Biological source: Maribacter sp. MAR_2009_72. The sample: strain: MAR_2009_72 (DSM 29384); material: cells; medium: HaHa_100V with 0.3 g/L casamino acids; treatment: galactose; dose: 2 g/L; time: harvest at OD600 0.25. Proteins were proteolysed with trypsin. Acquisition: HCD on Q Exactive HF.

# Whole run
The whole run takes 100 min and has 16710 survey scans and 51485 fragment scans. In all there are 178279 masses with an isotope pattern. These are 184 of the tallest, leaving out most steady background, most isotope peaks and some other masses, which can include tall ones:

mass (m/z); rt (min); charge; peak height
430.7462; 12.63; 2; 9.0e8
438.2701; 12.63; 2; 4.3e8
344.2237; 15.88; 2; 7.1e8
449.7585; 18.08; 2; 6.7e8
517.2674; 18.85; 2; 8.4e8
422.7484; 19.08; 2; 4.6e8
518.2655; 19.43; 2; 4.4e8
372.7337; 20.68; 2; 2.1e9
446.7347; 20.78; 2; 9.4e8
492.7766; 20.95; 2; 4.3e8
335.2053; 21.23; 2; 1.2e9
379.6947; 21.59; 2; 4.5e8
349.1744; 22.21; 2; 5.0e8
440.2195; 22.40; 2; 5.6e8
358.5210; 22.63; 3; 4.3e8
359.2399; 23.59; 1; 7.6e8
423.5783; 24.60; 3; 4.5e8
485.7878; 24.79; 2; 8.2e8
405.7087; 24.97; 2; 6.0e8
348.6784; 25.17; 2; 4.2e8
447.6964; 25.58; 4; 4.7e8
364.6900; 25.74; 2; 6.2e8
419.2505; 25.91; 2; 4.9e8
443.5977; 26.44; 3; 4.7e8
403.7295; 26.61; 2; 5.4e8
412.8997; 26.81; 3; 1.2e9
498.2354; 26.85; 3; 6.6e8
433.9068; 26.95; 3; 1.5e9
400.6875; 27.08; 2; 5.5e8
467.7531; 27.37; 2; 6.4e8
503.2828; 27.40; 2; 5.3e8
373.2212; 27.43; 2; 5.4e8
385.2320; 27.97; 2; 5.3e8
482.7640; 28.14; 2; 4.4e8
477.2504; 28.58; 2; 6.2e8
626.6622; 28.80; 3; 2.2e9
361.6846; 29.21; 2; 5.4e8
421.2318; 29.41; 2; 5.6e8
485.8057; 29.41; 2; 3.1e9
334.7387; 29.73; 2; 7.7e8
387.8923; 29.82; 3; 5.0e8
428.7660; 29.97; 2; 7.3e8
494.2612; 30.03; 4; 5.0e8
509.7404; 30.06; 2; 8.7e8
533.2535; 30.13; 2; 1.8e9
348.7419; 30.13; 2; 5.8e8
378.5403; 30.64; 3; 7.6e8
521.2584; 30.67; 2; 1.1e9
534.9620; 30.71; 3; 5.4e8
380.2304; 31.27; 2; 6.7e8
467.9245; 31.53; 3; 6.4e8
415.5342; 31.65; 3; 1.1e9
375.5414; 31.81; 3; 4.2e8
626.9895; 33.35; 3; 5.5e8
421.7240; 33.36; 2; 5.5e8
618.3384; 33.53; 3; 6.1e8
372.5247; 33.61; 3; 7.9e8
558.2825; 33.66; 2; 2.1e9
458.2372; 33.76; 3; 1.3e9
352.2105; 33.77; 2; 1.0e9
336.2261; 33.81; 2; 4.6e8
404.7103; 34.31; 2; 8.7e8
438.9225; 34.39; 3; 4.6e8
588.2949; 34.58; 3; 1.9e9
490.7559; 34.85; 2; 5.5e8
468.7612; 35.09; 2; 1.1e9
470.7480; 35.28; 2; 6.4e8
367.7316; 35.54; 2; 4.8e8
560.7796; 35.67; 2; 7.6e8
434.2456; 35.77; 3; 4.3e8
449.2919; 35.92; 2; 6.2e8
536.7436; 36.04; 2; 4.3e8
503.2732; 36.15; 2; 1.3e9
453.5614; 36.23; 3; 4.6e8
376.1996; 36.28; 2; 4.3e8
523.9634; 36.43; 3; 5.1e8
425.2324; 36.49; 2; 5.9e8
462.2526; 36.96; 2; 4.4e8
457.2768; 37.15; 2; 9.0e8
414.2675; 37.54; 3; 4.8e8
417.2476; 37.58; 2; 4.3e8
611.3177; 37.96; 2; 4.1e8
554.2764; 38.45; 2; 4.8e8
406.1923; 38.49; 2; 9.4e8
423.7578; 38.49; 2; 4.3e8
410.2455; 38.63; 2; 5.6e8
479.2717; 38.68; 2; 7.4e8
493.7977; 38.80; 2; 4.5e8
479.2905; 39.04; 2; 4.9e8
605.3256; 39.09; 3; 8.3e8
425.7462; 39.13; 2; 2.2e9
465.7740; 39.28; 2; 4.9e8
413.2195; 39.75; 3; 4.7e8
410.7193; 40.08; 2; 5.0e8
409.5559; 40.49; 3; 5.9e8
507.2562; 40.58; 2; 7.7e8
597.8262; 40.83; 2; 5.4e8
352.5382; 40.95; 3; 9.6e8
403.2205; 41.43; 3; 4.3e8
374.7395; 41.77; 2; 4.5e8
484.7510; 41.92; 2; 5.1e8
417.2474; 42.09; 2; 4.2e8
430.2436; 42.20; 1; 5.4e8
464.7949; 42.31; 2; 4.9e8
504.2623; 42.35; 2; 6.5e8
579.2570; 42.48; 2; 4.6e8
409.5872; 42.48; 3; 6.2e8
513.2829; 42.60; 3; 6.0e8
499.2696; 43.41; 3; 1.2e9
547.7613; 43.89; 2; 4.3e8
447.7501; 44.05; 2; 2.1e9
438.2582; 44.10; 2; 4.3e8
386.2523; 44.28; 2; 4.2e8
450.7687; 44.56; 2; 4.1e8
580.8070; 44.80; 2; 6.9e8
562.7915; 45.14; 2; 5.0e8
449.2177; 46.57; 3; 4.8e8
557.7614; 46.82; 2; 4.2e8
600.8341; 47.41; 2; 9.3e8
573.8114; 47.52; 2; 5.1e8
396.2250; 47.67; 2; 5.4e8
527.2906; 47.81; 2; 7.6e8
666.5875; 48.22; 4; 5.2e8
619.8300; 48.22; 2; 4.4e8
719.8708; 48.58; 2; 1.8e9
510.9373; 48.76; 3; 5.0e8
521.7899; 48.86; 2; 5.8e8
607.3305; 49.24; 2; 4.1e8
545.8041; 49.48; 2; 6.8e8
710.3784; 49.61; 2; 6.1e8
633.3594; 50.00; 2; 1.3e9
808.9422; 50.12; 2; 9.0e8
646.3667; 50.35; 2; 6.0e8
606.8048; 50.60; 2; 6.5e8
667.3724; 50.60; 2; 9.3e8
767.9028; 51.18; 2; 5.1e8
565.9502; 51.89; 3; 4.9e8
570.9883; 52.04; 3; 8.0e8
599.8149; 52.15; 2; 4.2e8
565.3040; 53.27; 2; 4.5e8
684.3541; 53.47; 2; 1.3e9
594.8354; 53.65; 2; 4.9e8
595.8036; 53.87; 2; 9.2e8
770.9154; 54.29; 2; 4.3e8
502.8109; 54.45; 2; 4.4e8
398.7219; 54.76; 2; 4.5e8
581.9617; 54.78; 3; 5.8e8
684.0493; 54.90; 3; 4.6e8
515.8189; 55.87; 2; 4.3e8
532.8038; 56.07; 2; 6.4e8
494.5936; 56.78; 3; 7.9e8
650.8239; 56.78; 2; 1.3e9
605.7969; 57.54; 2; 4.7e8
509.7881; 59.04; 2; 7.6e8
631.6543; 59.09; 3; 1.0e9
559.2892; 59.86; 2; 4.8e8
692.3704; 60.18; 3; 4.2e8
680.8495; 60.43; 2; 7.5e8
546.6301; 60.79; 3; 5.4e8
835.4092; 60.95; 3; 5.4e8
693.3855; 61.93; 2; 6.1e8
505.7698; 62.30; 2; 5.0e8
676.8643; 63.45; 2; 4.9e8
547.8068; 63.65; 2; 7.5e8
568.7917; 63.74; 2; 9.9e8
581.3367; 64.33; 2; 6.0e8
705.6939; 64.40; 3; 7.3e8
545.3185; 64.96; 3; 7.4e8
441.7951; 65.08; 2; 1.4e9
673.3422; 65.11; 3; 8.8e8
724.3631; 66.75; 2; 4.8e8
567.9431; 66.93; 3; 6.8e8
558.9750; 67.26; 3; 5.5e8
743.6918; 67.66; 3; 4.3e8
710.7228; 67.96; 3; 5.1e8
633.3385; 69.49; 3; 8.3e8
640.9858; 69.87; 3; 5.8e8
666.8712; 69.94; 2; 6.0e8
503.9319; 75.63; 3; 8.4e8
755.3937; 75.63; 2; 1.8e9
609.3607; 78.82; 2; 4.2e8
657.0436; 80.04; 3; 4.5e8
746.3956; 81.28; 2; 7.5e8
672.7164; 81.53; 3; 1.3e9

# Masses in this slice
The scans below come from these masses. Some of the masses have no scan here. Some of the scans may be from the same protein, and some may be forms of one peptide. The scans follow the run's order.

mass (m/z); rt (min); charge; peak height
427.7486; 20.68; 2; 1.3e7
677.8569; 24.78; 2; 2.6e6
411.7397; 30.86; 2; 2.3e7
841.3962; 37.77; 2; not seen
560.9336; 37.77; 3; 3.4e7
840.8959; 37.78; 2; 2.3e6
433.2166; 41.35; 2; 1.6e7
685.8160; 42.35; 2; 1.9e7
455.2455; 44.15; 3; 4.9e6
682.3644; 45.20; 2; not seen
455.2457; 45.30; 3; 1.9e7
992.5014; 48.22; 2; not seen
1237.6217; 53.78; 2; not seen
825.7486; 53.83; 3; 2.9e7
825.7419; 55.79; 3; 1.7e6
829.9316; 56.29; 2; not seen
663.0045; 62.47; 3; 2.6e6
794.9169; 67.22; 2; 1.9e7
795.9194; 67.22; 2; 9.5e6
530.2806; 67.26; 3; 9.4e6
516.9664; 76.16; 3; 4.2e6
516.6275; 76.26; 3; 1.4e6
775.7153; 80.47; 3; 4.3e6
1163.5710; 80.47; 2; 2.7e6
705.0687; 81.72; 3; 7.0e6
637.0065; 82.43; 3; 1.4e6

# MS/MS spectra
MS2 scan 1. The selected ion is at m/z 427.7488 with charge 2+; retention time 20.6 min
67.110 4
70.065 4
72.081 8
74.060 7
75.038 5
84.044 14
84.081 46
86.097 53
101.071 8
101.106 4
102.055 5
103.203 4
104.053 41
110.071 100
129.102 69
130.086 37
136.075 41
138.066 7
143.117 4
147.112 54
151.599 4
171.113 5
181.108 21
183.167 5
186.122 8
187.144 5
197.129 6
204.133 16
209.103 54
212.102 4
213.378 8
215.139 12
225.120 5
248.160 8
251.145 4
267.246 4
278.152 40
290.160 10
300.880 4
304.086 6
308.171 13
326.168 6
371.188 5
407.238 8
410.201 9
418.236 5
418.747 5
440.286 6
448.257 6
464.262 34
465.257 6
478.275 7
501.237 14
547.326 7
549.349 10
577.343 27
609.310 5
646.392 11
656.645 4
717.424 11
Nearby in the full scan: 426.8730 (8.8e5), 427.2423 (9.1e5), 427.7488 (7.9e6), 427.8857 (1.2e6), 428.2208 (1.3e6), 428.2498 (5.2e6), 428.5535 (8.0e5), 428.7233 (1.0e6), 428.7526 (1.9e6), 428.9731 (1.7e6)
Fragment assignments: imm(H) (110.071), y1-H2O (129.102), b2 (209.103), y1 (147.112), imm(L/I) (86.097), imm(K-NH3) (84.081), imm(M) (104.053), y2 (278.152), y1-NH3 (130.086), b5 (464.262), b6 (577.343), a2 (181.108), b3 (308.171), y7 (717.424), y6 (646.392), a6 (549.349), b3-H2O (290.160), imm(V) (72.081), b4 (407.238), y5 (547.326), y4 (448.257), p-H2O++ (418.747), internal-AV (171.113), internal-AV-CO (143.117), imm(K) (101.106)
Interpretation: HAVVGIMK (near certain, 99%)

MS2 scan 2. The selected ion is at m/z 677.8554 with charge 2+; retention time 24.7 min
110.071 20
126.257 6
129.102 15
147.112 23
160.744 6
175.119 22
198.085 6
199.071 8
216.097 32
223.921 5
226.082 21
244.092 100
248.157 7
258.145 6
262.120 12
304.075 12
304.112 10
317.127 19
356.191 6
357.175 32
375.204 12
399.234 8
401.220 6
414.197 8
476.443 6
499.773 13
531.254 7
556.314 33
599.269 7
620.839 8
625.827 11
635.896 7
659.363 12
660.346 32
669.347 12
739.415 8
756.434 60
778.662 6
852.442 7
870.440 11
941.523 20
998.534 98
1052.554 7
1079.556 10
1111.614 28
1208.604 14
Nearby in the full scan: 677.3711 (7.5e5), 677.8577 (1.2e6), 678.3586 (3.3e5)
Fragment assignments: b2 (244.092), y9 (998.534), y6 (756.434), y10++ (556.314), a2 (216.097), b3 (357.175), y10 (1111.614), y1 (147.112), b2-H2O (226.082), y8 (941.523), y1-H2O (129.102), b11 (1208.604), y9++ (499.773), p-NH3++ (669.347), b10 (1079.556), y6-NH3 (739.415), internal-RIE (399.234), b4 (414.197), y11++ (620.839), b6 (599.269), y2-H2O (258.145), internal-IGGQ (356.191)
Interpretation: NEIGGQPNRIEK (near certain, 99%)

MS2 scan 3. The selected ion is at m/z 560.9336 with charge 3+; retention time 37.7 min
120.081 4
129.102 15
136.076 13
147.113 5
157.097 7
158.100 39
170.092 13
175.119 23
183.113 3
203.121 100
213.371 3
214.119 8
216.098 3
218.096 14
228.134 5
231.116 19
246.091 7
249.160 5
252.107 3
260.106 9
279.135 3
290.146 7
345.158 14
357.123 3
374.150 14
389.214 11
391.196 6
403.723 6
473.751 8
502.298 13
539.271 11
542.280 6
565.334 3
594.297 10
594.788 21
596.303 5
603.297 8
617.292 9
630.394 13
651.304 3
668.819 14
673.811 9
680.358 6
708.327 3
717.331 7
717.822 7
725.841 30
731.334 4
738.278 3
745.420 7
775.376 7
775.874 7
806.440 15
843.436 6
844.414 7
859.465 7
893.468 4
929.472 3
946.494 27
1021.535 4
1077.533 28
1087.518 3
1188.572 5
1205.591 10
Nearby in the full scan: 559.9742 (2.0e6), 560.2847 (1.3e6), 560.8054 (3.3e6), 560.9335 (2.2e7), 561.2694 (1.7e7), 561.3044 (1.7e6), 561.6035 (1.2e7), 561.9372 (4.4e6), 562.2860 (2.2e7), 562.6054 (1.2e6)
Fragment assignments: a2 (203.121), y12++ (725.841), y9 (1077.533), y8 (946.494), y1 (175.119), y10-NH3++ (594.788), b2 (231.116), internal-NMQ (374.150), b3 (345.158), internal-NM-CO (218.096), y11++ (668.819), y4 (502.298), y5 (630.394), y3 (389.214), y9++ (539.271), y10 (1205.591), y10-H2O++ (594.297), internal-MQ (260.106), y10++ (603.297), internal-VN (214.119), y8++ (473.751), y12-NH3++ (717.331), y2 (290.146), y13++ iso1 (775.874), internal-NM (246.091), y6 (745.420), y7 (859.465), y13++ (775.376), y10-NH3 (1188.572), y8-NH3 (929.472)
Interpretation: MVNMQMSNDKLVDR (near certain, 99%)

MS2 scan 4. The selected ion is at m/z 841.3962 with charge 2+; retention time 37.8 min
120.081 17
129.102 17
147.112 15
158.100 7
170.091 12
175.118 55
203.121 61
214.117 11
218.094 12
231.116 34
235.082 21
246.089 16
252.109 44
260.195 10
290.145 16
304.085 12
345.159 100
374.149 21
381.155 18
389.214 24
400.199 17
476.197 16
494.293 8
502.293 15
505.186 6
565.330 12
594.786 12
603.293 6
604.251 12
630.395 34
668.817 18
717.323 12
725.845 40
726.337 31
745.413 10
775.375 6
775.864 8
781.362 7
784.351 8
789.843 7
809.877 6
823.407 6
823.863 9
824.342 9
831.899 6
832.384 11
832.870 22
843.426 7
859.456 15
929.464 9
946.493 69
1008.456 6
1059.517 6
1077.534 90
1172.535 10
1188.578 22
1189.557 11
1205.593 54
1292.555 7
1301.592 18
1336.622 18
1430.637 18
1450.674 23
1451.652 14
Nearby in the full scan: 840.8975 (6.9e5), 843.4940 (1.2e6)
Fragment assignments: b3 (345.159), y9 (1077.534), y8 (946.493), a2 (203.121), y1 (175.118), y10 (1205.593), y12++ (725.845), b2 (231.116), y5 (630.395), y3 (389.214), y12 (1450.674), y10-NH3 (1188.578), internal-NMQ (374.149), y11++ (668.817), y11 (1336.622), internal-NM (246.089), y2 (290.145), b4 (476.197), y7 (859.456), y4 (502.293), y10-NH3++ (594.786), b5 (604.251), internal-NM-CO (218.094), y12-NH3++ (717.323), p-NH3++ (832.384), internal-VN (214.117), y6 (745.413), y8-NH3 (929.464), b11 (1292.555), y10++ (603.293), y9-H2O (1059.517), p-H2O++ (831.899), internal-NMQM (505.186), y13++ (775.375)
Interpretation: MVNMQMSNDKLVDR as its M+1 isotope (near certain, 99%)

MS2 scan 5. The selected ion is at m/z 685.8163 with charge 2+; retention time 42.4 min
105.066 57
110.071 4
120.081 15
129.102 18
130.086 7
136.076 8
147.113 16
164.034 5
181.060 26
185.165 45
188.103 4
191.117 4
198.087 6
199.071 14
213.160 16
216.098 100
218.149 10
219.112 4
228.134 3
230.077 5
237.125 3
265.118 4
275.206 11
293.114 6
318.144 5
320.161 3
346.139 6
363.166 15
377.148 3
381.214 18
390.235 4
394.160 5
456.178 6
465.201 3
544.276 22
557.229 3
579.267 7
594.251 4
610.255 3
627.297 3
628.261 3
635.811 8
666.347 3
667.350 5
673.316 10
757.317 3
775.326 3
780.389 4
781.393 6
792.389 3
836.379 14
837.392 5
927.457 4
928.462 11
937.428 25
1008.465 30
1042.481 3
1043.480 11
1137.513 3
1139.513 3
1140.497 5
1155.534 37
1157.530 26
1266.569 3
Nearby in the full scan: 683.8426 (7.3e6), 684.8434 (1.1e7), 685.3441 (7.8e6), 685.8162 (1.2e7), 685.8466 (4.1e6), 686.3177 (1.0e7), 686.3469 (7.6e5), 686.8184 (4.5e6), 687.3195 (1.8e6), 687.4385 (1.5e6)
Fragment assignments: b2 (216.098), y9 (1155.534), y8 (1008.465), y7 (937.428), y4 (544.276), y1-H2O (129.102), y3 (381.214), y1 (147.113), b3 (363.166), imm(F) (120.081), y6 (836.379), b2-NH3 (199.071), y2 (218.149), y5 (673.316), imm(Y) (136.076), y1-NH3 (130.086), b2-H2O (198.087), internal-YEY (456.178), b3-NH3 (346.139), internal-YE (293.114), internal-TYE (394.160), a2 (188.103), internal-TY (265.118), internal-FA (219.112), internal-FA-CO (191.117), internal-ATYE (465.201), internal-FAT (320.161), internal-TY-CO (237.125), y9-H2O (1137.513), y10-NH3 (1266.569)
Interpretation: SQFATYEYYAK (near certain, 99%)
Probable second peptide in the scan: VLNDFNFEDKK, charge 2, m/z 684.84; its peaks: b2 (213.160), y2 (275.206), y3 (390.235), y5 (666.347), y6 (780.389), y7 (927.457), y8 (1042.481)

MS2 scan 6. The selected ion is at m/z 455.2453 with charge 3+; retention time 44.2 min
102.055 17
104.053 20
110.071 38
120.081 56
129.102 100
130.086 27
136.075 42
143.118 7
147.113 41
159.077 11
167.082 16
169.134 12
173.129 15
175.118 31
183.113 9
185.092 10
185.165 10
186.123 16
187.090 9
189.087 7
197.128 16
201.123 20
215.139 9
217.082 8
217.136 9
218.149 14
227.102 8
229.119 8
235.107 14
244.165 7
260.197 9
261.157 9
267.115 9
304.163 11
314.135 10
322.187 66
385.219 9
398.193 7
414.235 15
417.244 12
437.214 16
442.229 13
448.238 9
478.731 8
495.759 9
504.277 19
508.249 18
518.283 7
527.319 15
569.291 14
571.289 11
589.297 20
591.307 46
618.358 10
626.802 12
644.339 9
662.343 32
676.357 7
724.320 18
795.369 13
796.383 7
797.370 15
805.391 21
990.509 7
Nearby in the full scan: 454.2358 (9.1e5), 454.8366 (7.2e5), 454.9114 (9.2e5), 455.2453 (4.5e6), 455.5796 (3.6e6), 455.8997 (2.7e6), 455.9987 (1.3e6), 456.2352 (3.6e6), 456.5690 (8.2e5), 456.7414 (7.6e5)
Fragment assignments: y2 (322.187), imm(F) (120.081), y1 (175.118), y6 (724.320), y4 (508.249), imm(E) (102.055), y3 (437.214), b5 (527.319), b4 (414.235)
Interpretation: IKGDIISEADFR (near certain, 99%)

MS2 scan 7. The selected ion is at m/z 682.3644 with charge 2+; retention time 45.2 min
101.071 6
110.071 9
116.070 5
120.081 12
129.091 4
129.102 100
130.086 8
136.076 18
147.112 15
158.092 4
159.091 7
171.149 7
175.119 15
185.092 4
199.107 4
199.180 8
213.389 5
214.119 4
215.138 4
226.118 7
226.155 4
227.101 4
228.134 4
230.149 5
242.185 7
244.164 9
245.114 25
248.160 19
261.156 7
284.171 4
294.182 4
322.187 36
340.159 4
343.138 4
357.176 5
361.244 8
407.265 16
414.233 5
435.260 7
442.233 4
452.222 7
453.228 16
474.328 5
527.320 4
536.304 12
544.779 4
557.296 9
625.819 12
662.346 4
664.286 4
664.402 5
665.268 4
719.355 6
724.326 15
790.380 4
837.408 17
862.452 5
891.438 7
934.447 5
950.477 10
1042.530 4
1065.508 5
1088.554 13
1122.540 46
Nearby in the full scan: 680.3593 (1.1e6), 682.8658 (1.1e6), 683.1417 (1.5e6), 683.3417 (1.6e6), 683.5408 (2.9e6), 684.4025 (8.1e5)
The same neutral mass as scan 6, at another charge. The peaks in common include scan 6's b4, b5, y1, y2 and y6.
Fragment assignments: y10 (1122.540), y2 (322.187), y7 (837.408), y6 (724.326), y1 (175.119), imm(F) (120.081), y11++ (625.819), y8 (950.477), b2 (242.185), b4 (414.233), y9 (1065.508), b10 (1042.530), b5 (527.320), y1-NH3 (158.092)
Interpretation: IKGDIISEADFR (near certain, 99%)

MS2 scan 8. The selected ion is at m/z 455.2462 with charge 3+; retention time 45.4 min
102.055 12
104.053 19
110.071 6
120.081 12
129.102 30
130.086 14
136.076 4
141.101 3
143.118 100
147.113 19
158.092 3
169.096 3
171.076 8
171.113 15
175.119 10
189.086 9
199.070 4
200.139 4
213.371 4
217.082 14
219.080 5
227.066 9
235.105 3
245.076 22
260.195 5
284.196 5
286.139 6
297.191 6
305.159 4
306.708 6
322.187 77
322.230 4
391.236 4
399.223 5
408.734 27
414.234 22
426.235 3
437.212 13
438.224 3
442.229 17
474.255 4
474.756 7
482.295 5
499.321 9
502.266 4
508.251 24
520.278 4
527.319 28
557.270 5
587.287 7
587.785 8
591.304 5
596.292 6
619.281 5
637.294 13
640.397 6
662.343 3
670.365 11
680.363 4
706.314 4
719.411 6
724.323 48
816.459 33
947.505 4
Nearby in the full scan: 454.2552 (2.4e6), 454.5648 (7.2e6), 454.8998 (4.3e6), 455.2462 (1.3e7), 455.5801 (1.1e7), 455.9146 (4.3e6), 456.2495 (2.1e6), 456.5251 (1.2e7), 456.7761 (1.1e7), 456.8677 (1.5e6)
Same neutral mass as scan 7, at another charge and at about the same time. Recurring here: scan 7's b4, b5, y1, y2 and y6.
Fragment assignments: y2 (322.187), y6 (724.323), b5 (527.319), y4 (508.251), b4 (414.234), y3 (437.212), y5 (637.294), imm(E) (102.055), imm(F) (120.081), y1 (175.119), a5 (499.321), b6 (640.397), internal-GDI (286.139), internal-GDII (399.223), y5-H2O (619.281), y6-H2O (706.314), y2-NH3 (305.159), y1-NH3 (158.092), b3-H2O++ (141.101)
Interpretation: IKGDIISEADFR (near certain, 99%)
Probable second peptide in the scan: GLEDMPAKEMLK, charge 3, m/z 454.57; its peaks: y1 (147.113), b2 (171.113), y2 (260.195), y3 (391.236), y4 (520.278), y6 (719.411), y7 (816.459), y8 (947.505)

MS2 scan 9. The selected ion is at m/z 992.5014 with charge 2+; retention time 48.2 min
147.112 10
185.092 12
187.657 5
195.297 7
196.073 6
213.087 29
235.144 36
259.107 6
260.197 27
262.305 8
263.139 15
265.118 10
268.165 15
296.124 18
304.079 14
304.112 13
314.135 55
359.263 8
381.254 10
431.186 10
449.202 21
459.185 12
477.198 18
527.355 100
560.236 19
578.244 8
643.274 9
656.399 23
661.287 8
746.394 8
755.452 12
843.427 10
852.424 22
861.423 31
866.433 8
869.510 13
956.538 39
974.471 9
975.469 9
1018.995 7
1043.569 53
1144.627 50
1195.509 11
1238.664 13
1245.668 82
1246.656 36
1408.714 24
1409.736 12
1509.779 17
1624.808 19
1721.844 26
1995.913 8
Fragment assignments: y5 (527.355), y12 (1245.668), internal-PDT (314.135), y10 (1043.569), y11 (1144.627), y9 (956.538), a2 (235.144), y16++ (861.423), internal-PD (213.087), y2 (260.197), y16 (1721.844), y13 (1408.714), y6 (656.399), y16-H2O++ (852.424), y15 (1624.808), internal-YPDT (477.198), internal-PDT-H2O (296.124), y14 (1509.779), b2 (263.139), internal-PAV (268.165), y8 (869.510), y7 (755.452), internal-PD-CO (185.092), internal-TY (265.118), y1 (147.112), y14-H2O++ (746.394), internal-PDTYT (578.244), y3 (359.263)
Interpretation: VYPDTYTTSSNVEPAVLK (near certain, 99%)

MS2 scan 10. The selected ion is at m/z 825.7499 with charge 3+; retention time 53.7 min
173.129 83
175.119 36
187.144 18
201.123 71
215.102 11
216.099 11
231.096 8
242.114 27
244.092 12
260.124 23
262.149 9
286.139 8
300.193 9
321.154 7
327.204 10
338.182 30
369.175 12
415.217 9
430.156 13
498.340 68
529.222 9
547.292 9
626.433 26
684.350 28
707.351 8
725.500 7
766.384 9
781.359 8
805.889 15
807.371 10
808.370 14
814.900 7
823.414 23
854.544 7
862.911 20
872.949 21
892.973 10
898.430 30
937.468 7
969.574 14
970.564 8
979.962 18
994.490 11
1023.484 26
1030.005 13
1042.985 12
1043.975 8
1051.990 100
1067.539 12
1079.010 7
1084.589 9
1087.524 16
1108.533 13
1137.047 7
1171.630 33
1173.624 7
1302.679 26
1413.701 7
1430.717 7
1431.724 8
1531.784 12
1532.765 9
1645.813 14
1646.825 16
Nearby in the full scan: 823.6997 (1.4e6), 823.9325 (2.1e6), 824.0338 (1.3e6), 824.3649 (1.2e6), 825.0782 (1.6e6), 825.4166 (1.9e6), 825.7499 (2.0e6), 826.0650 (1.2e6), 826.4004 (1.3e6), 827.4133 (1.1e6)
Fragment assignments: a2 (173.129), b2 (201.123), y4 (498.340), y1 (175.119), y10 (1171.630), y11 (1302.679), y5 (626.433), y14++ (823.414), y15++ (872.949), y14 iso1 (1646.825), y19++ (1087.524), y8 (969.574), y14 (1645.813), y18++ (1030.005), internal-DANE (430.156), internal-NE (244.092), y13 (1531.784), internal-VD (215.102), internal-NT (216.099), y17++ (994.490), b3 (300.193), y13++ (766.384), y9 (1084.589), b4 (415.217), y12 iso1 (1431.724), y12-NH3++ (707.351), internal-VDA (286.139), y7 (854.544), y16++ (937.468), y14-NH3++ (814.900), y19-NH3++ (1079.010), y12-NH3 (1413.701), y6 (725.500), y12 (1430.717), y20++ (1137.047)
Interpretation: SLVDANEVNTQMSDDEVKPIIR as its M+2 isotope (near certain, 99%)

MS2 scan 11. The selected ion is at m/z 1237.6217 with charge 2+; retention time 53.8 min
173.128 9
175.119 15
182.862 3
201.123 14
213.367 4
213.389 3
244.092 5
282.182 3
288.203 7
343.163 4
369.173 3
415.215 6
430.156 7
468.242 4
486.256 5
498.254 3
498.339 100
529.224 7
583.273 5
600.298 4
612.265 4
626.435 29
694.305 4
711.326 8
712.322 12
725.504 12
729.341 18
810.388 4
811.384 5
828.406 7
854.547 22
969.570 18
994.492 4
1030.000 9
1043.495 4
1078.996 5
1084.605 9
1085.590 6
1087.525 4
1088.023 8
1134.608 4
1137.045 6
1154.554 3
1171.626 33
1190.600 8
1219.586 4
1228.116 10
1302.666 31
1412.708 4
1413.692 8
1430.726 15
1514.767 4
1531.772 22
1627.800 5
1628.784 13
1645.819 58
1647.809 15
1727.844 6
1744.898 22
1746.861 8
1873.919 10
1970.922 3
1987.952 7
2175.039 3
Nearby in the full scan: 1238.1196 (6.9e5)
Fragment assignments: y4 (498.339), y14 (1645.819), y10 (1171.626), y11 (1302.666), y5 (626.435), y13 (1531.772), y7 (854.547), y15 (1744.898), y8 (969.570), b7 (729.341), y1 (175.119), y12 (1430.726), b2 (201.123), y14-NH3 (1628.784), b7-NH3 (712.322), y6 (725.504), p-H2O++ (1228.116), y16 (1873.919), y18++ (1030.000), a2 (173.128), y9 (1084.605), b7-H2O (711.326), y19++ iso1 (1088.023), y12-NH3 (1413.692), b8 (828.406), internal-DANE (430.156), y2 (288.203), y17 (1987.952), y20++ (1137.045), b4 (415.215), y15-NH3 (1727.844), b6-NH3 (583.273), y14-H2O (1627.800), b8-NH3 (811.384), internal-NE (244.092), b5 (486.256), y19-NH3++ (1078.996), y12-H2O (1412.708), b5-H2O (468.242), y17++ (994.492), internal-NEV (343.163), b8-H2O (810.388), y19++ (1087.525), b10 (1043.495), b6 (600.298), y13-NH3 (1514.767), y17-NH3 (1970.922), b3-H2O (282.182)
Interpretation: SLVDANEVNTQMSDDEVKPIIR as its M+1 isotope (near certain, 99%)

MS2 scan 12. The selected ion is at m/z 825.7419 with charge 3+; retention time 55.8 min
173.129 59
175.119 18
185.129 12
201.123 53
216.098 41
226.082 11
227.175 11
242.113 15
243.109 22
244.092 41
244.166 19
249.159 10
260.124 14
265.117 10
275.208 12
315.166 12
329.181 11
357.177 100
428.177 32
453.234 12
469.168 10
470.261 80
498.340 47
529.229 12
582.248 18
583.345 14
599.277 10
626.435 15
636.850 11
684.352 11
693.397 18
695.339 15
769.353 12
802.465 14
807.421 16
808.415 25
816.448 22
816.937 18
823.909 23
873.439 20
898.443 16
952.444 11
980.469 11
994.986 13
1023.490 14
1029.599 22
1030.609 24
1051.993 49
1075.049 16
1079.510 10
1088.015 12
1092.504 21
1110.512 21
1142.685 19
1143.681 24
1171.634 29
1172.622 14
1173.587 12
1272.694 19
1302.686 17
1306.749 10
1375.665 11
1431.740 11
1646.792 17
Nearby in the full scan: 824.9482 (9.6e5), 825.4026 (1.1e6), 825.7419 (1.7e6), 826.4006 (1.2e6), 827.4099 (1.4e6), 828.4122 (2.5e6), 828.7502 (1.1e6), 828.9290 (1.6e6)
Fragment assignments: a2 (173.129), b2 (201.123), y4 (498.340), y10 (1171.634), y14++ (823.909), y15++ (873.439), y1 (175.119), y14 (1646.792), y11 (1302.686), y5 (626.435), y17++ (994.986), y19++ (1088.015), y19-NH3++ (1079.510)
Interpretation: SLVDANEVN[+0.9840]TQMSDDEVKPIIR as its M+1 isotope (toss-up, 55%); else SLVDANEVNTQ[+0.9840]MSDDEVKPIIR as its M+1 isotope (long shot, 35%)

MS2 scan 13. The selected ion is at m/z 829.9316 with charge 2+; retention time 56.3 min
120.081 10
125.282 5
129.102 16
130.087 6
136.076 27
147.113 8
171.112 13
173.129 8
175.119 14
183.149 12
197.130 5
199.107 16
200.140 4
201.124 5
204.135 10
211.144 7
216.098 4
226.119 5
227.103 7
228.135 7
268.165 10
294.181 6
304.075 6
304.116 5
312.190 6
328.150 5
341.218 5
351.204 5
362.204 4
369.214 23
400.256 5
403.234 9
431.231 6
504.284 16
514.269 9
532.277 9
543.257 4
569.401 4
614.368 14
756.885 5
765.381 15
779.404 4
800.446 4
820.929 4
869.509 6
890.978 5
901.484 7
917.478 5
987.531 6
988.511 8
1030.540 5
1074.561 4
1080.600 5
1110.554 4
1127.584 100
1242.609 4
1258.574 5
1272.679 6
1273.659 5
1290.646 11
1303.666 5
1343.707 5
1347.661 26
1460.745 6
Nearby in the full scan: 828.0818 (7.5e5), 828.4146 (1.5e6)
Fragment assignments: y9 (1127.584), imm(Y) (136.076), y11 (1347.661), b4 (369.214), a5 (504.284), b2 (199.107), y5 (614.368), y1 (175.119), a2 (171.112), internal-PI-CO (183.149), y10 (1290.646), internal-PIG (268.165), b5-H2O (514.269), b5 (532.277), internal-PE (227.103), internal-PI (211.144), y7 (901.484), b3-H2O (294.181), y12 (1460.745), b3 (312.190), internal-PIGY (431.231), internal-PET (328.150), a4 (341.218), b4-H2O (351.204), internal-PQ (226.119), y8 (1030.540), y13++ (779.404), y6 (800.446), p-H2O++ (820.929), y9-NH3 (1110.554)
Interpretation: TPIGYPETWPQTLR (near certain, 99%)

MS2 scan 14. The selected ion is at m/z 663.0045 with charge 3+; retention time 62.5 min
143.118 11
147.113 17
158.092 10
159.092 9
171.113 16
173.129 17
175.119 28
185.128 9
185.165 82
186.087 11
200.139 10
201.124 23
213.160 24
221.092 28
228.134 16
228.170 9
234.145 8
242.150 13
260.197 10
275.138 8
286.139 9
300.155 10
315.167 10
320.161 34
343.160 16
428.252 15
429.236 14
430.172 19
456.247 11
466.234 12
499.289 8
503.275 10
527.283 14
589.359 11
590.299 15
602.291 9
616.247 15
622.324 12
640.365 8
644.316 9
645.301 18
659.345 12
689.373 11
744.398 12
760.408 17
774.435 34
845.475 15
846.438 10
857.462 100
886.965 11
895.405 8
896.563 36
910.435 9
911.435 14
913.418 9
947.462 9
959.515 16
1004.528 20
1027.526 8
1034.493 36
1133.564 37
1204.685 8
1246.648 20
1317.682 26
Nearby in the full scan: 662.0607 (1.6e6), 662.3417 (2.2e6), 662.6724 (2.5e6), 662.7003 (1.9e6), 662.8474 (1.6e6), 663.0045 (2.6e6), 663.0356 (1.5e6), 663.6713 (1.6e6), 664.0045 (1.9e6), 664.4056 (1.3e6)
Fragment assignments: y7 (774.435), b3 (430.172), y1 (147.113), y9 (959.515), y8 (845.475), b4 (616.247), b16-NH3++ (911.435), y5 (589.359), y2 (260.197), b7 (913.418), imm(W) (159.092), b7-H2O (895.405)
Interpretation: EYHWPLSLNAGQSEILK as its M+2 isotope (toss-up, 50%); else EYHWPLSLN[+0.9840]AGQSEILK as its M+1 isotope (toss-up, 40%)

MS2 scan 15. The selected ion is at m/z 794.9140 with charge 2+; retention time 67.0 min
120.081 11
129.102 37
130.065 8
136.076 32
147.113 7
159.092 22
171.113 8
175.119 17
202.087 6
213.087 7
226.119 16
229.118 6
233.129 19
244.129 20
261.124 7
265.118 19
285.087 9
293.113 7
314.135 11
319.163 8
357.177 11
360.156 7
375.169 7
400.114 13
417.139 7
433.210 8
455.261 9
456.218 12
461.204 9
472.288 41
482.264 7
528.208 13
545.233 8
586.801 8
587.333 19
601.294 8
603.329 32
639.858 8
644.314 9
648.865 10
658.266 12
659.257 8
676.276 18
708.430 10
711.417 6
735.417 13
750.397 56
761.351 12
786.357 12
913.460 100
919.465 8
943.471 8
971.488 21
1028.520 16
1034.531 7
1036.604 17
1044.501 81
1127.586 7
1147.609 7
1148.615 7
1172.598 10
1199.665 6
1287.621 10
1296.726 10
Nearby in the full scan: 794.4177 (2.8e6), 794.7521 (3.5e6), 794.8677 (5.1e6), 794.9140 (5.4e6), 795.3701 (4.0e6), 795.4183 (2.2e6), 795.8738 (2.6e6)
Fragment assignments: y1-H2O (129.102), imm(Y) (136.076), a2 (265.118), y9 (1036.604), imm(F) (120.081), y11 (1296.726), y11++ (648.865), y6 (708.430), y11-H2O++ (639.858), y1 (147.113), y4 (482.264), b2 (293.113), y10 (1199.665)
Interpretation: YEPYTNILITSFK (very likely, 90%)
Probable second peptide in the scan: GITNLHVPSDIIIDASM[+15.9949]PAMIR, charge 3, m/z 794.08; its peaks: b2 (171.113), y1 (175.119), y5 (587.333), b7 (735.417), b10 (1034.531), b11 (1147.609)

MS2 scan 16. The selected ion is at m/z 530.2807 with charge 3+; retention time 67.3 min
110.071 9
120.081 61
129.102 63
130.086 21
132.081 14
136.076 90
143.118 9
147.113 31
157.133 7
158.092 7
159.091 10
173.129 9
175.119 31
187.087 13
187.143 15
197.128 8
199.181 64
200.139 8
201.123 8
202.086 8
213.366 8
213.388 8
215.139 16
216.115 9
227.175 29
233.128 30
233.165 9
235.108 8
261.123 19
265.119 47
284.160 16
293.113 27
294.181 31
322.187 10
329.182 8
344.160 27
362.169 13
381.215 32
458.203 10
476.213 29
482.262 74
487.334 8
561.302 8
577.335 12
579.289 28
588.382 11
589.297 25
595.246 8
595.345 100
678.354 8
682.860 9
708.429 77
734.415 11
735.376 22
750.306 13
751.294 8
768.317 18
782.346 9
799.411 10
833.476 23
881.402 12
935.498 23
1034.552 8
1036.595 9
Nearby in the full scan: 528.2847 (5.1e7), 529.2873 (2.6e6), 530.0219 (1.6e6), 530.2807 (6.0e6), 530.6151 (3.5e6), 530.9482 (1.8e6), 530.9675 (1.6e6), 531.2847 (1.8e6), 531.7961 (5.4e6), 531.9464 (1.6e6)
The same neutral mass as scan 15, at another charge and at about the same time. Shared peaks include scan 15's b2, y1, y4, y6 and y9.
Fragment assignments: y5 (595.345), imm(Y) (136.076), y6 (708.429), y4 (482.262), y1-H2O (129.102), imm(F) (120.081), a2 (265.119), y3 (381.215), y1 (147.113), y2 (294.181), internal-PY-CO (233.128), internal-PYTN (476.213), b2 (293.113), internal-PYTNI (589.297), y1-NH3 (130.086), internal-PY (261.123), b6 (768.317), internal-IT (215.139), internal-IT-CO (187.143), a3 (362.169), b6-H2O (750.306), b7 (881.402), y5-H2O (577.335), y9 (1036.595), internal-TNI (329.182), b6-NH3 (751.294), internal-IT-H2O (197.128), internal-SF (235.108)
Interpretation: YEPYTNILITSFK (near certain, 99%)
Probable second peptide in the scan: LLSDKVSIGVGAEFR, charge 3, m/z 530.97; its peaks: y1 (175.119), b2 (227.175), y2 (322.187), y5 (579.289), y6 (678.354), y7 (735.376), y9 (935.498)

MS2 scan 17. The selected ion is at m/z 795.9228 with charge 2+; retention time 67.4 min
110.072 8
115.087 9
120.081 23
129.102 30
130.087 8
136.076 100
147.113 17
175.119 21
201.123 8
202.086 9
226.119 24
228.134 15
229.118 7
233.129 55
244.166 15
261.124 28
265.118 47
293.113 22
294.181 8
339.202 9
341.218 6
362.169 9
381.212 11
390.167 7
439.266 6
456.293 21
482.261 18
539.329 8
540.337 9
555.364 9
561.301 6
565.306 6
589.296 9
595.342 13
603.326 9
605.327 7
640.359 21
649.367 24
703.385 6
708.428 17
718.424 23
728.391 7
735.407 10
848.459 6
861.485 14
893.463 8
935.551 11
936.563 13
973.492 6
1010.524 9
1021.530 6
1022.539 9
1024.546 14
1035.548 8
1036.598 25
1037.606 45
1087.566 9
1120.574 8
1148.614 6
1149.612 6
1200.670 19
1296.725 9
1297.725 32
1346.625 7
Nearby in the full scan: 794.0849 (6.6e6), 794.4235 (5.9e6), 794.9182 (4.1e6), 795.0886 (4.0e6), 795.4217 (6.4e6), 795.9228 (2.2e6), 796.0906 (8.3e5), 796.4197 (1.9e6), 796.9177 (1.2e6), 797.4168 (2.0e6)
Fragment assignments: imm(Y) (136.076), a2 (265.118), y9 iso1 (1037.606), y11 iso1 (1297.725), y1-H2O (129.102), y9 (1036.598), imm(F) (120.081), b2 (293.113), y11-NH3++ (640.359), y4 (482.261), y1 (147.113), y6 (708.428), y5 (595.342), y3 (381.212), y8 (935.551), a3 (362.169), internal-PYTNI (589.296), y11 (1296.725), y2 (294.181), y1-NH3 (130.087), b3 (390.167), internal-NIL (341.218)
Interpretation: YEPYTNILITSFK as its M+2 isotope (near certain, 99%)

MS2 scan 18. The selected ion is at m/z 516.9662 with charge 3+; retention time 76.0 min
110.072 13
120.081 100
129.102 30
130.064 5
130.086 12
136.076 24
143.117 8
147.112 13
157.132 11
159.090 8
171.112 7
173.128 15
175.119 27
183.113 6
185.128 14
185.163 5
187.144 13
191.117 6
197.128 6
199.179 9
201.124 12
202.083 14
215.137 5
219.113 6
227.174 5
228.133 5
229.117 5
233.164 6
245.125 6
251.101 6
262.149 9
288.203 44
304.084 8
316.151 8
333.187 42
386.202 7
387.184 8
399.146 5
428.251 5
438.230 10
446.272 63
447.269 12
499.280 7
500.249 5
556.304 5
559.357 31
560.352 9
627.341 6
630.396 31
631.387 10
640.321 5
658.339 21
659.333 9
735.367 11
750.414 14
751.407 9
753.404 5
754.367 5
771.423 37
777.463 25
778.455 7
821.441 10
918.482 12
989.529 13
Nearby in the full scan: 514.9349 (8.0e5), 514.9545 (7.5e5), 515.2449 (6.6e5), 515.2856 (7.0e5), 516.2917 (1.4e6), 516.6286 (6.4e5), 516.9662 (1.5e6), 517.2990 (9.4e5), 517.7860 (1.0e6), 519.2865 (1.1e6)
Fragment assignments: imm(F) (120.081), y4 (446.272), y3 (333.187), b7 (771.423), y5 (559.357), y6 (630.396), y1 (175.119), y7 (777.463), b6 (658.339), internal-AI (185.128), b9 (989.529), internal-LD-CO (201.124), b8 (918.482), internal-AI-CO (157.132), y2 (262.149), internal-IL-CO (199.179), internal-FA-CO (191.117), y2-NH3 (245.125), internal-FA (219.113), b6-H2O (640.321), b7-H2O (753.404), internal-IL (227.174), internal-LD (229.117)
Interpretation: KLDDSVLFAILASR as its M+1 isotope (near certain, 99%)

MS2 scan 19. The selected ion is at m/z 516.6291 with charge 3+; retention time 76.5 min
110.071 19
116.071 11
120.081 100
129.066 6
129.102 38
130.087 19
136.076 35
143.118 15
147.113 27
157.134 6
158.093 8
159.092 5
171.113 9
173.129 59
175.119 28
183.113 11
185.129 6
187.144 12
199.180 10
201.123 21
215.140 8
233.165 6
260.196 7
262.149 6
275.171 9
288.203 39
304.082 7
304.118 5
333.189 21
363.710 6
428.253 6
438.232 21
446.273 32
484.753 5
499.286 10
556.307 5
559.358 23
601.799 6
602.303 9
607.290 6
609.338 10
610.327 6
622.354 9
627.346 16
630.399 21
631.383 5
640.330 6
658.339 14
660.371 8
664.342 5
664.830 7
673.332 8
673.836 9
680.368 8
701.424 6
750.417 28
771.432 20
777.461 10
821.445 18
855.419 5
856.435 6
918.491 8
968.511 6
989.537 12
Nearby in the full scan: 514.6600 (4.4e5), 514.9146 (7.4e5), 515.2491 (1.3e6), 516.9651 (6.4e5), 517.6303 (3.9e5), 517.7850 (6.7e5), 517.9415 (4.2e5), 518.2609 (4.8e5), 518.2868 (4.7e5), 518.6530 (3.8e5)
Fragment assignments: imm(F) (120.081), y4 (446.273), y1 (175.119), y5 (559.358), y6 (630.399), y3 (333.189), b7 (771.432), b6 (658.339), b9 (989.537), y7 (777.461), b8 (918.491), y1-NH3 (158.093), b6-H2O (640.330), y2 (262.149)
Interpretation: KLDDSVLFAILASR (near certain, 99%)

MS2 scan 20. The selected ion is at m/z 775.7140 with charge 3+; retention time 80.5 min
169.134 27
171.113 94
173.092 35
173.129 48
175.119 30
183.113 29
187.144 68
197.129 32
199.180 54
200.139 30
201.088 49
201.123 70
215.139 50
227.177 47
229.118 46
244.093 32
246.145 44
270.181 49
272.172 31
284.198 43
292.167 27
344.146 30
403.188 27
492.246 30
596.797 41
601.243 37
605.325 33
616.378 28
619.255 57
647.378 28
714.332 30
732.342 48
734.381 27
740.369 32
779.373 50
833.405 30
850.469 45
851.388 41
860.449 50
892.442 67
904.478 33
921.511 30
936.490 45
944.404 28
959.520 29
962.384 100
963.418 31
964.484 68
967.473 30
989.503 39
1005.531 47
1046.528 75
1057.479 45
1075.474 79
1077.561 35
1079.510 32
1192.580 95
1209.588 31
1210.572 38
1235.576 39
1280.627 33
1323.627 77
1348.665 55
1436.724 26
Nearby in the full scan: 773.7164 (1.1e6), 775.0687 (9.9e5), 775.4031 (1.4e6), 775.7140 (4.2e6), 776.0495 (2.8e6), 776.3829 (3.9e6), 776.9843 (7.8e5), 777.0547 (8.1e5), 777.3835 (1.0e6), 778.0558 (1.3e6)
Fragment assignments: b9 (962.384), b10 (1075.474), b2 (201.123), b6 (619.255), a2 (173.129), b7 (732.342), y8 (850.469), b10-H2O (1057.479), y3 (246.145), internal-IIG (284.198), b6-H2O (601.243), b7-H2O (714.332), internal-IDD (344.146), internal-EAYK (492.246), b2-H2O (183.113), y6 (616.378), b4 (403.188)
Interpretation: LSDSSEIDDLLSAEAYKEIIGG (very likely, 90%)

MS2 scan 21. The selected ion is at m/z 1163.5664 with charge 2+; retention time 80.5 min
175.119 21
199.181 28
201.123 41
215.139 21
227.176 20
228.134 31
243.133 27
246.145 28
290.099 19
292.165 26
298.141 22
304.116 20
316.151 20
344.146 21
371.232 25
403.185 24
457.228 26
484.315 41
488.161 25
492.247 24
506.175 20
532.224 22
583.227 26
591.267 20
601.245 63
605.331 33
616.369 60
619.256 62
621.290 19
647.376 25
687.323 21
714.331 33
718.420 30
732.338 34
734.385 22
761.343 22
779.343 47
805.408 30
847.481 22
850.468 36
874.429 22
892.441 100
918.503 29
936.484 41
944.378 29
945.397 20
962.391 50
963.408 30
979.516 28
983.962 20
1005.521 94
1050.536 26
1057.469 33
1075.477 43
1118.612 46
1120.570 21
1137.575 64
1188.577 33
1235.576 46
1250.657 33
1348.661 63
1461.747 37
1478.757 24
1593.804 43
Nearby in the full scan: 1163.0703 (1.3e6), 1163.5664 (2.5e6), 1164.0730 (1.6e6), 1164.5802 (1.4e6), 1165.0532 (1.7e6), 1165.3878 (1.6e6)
Fragment assignments: y11 (1137.575), b6-H2O (601.245), b6 (619.256), y6 (616.369), b9 (962.391), y15 (1593.804), b10 (1075.477), b2 (201.123), internal-KEII (484.315), y14-NH3 (1461.747), y8 (850.468), b7 (732.338), b7-H2O (714.331), b11 (1188.577), y12 (1250.657), b10-H2O (1057.469), y3-H2O (228.134), b9-H2O (944.378), internal-LL-CO (199.181), y9 (979.516), y3 (246.145), internal-EI (243.133), y10 (1050.536), internal-IDDL (457.228), internal-YK (292.165), internal-KEI (371.232), b4 (403.185), y14 (1478.757), internal-EAYK (492.247), b3-H2O (298.141), internal-IDD (344.146), internal-EI-CO (215.139), y11-NH3 (1120.570), internal-LL (227.176), b3 (316.151), b18++ (983.962), internal-SSE (304.116), internal-SDS (290.099)
Interpretation: LSDSSEIDDLLSAEAYKEIIGG as its M+1 isotope (near certain, 99%)

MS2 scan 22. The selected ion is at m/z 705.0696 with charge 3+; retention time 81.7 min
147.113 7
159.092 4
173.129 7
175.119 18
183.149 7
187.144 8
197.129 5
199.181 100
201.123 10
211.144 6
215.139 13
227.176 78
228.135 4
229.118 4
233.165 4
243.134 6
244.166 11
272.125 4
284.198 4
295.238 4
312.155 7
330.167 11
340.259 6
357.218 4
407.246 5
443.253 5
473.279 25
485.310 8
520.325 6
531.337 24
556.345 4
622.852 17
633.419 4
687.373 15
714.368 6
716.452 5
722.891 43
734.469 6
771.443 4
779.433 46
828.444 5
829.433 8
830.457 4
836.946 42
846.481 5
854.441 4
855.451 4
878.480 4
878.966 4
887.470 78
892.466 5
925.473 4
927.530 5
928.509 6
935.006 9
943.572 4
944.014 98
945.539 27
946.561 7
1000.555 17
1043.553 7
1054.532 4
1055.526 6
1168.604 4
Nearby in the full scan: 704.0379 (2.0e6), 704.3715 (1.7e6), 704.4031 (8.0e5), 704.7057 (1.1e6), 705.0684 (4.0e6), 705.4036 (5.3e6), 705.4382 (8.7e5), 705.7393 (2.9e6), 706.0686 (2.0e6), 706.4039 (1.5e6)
Fragment assignments: a2 (199.181), y17++ (944.014), b2 (227.176), y16++ (887.470), y14++ (779.433), y13++ (722.891), y15++ (836.946), y8++ (473.279), y4 (531.337), y1 (175.119), y11++ (622.852), y18++ (1000.555), y12++ (687.373), internal-LT (215.139), internal-LTD (330.167), internal-SI (201.123), y17-H2O++ (935.006), internal-LT-CO (187.144), internal-SI-CO (173.129), internal-LTD-H2O (312.155), y9-NH3 (1043.553), b3 (340.259), internal-LLTD (443.253), internal-LT-H2O (197.129), y8-H2O (927.530), y7 (846.481), internal-DI (229.118), internal-AEA (272.125), y16-NH3++ (878.966)
Interpretation: ILLTDIAEALDVSIDTVRR (near certain, 99%)

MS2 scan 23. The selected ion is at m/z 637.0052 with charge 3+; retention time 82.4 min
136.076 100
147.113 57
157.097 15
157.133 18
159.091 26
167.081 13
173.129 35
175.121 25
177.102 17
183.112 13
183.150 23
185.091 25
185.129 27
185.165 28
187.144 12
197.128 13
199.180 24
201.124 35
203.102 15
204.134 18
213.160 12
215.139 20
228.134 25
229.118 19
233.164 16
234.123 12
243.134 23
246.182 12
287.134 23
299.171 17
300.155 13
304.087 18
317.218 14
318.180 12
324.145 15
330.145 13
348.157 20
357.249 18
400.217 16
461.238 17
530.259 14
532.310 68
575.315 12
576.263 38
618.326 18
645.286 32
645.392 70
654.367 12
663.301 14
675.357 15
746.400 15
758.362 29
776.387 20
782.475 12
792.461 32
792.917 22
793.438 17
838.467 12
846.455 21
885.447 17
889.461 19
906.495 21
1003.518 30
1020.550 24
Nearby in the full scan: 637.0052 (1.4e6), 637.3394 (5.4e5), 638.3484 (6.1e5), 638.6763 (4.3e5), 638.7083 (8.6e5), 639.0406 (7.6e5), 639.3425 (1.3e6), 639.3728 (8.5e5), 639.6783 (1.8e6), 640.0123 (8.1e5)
Fragment assignments: imm(Y) (136.076), y6 (645.392), y5 (532.310), y1 (147.113), b5 (576.263), internal-SI-CO (173.129), internal-SI (201.124), y7 (792.461), b6-H2O (645.286), b9 (1003.518), b7-H2O (758.362), internal-LN (228.134), b2 (185.091), y9 (1020.550), internal-TNA (287.134), y8 (906.495), b7 (776.387), internal-IT (215.139), b3 (348.157), b8 (889.461), internal-LD (229.118), b4 (461.238), internal-ITNA (400.217), a2 (157.097), y3 (317.218), b6 (663.301), internal-SI-H2O (183.112), b3-H2O (330.145), internal-IT-H2O (197.128), b2-H2O (167.081), y2 (246.182), internal-IT-CO (187.144)
Interpretation: PSYLDSILNNFITNAVK (near certain, 99%)

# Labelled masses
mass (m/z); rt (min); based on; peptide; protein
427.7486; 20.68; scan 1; HAVVGIMK; -
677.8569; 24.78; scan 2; NEIGGQPNRIEK; Protein CcmA, bactofilin family (A0A1H4L6S7)
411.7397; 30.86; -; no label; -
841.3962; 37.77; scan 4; MVNMQMSNDKLVDR as its M+1 isotope; -
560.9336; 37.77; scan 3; MVNMQMSNDKLVDR; -
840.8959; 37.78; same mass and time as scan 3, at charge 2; MVNMQMSNDKLVDR; -
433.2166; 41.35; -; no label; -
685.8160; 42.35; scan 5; SQFATYEYYAK; -
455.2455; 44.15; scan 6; IKGDIISEADFR; Protein CcmA, bactofilin family (A0A1H4L6S7)
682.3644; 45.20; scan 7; IKGDIISEADFR; Protein CcmA, bactofilin family (A0A1H4L6S7)
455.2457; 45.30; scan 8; IKGDIISEADFR; Protein CcmA, bactofilin family (A0A1H4L6S7)
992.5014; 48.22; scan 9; VYPDTYTTSSNVEPAVLK; -
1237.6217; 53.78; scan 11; SLVDANEVNTQMSDDEVKPIIR as its M+1 isotope; -
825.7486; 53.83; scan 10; SLVDANEVNTQMSDDEVKPIIR as its M+2 isotope; -
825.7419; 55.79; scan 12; SLVDANEVN[+0.9840]TQMSDDEVKPIIR as its M+1 isotope (uncertain); -
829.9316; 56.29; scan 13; TPIGYPETWPQTLR; -
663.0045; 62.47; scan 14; EYHWPLSLNAGQSEILK as its M+2 isotope (uncertain); -
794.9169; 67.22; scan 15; YEPYTNILITSFK; -
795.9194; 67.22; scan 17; YEPYTNILITSFK as its M+2 isotope; -
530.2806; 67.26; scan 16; YEPYTNILITSFK; -
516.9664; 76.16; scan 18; KLDDSVLFAILASR as its M+1 isotope; -
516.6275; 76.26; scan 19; KLDDSVLFAILASR; -
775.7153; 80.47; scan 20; LSDSSEIDDLLSAEAYKEIIGG; -
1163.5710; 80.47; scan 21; LSDSSEIDDLLSAEAYKEIIGG as its M+1 isotope; -
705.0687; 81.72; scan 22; ILLTDIAEALDVSIDTVRR; -
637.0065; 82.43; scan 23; PSYLDSILNNFITNAVK; -

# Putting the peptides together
- Scans 2, 6, 7 and 8: 2 peptides of Protein CcmA, bactofilin family (SAMN05192540_1208, A0A1H4L6S7, Maribacter dokdonensis). These scans cover residues 12-23 and 27-38 of its 140 residues.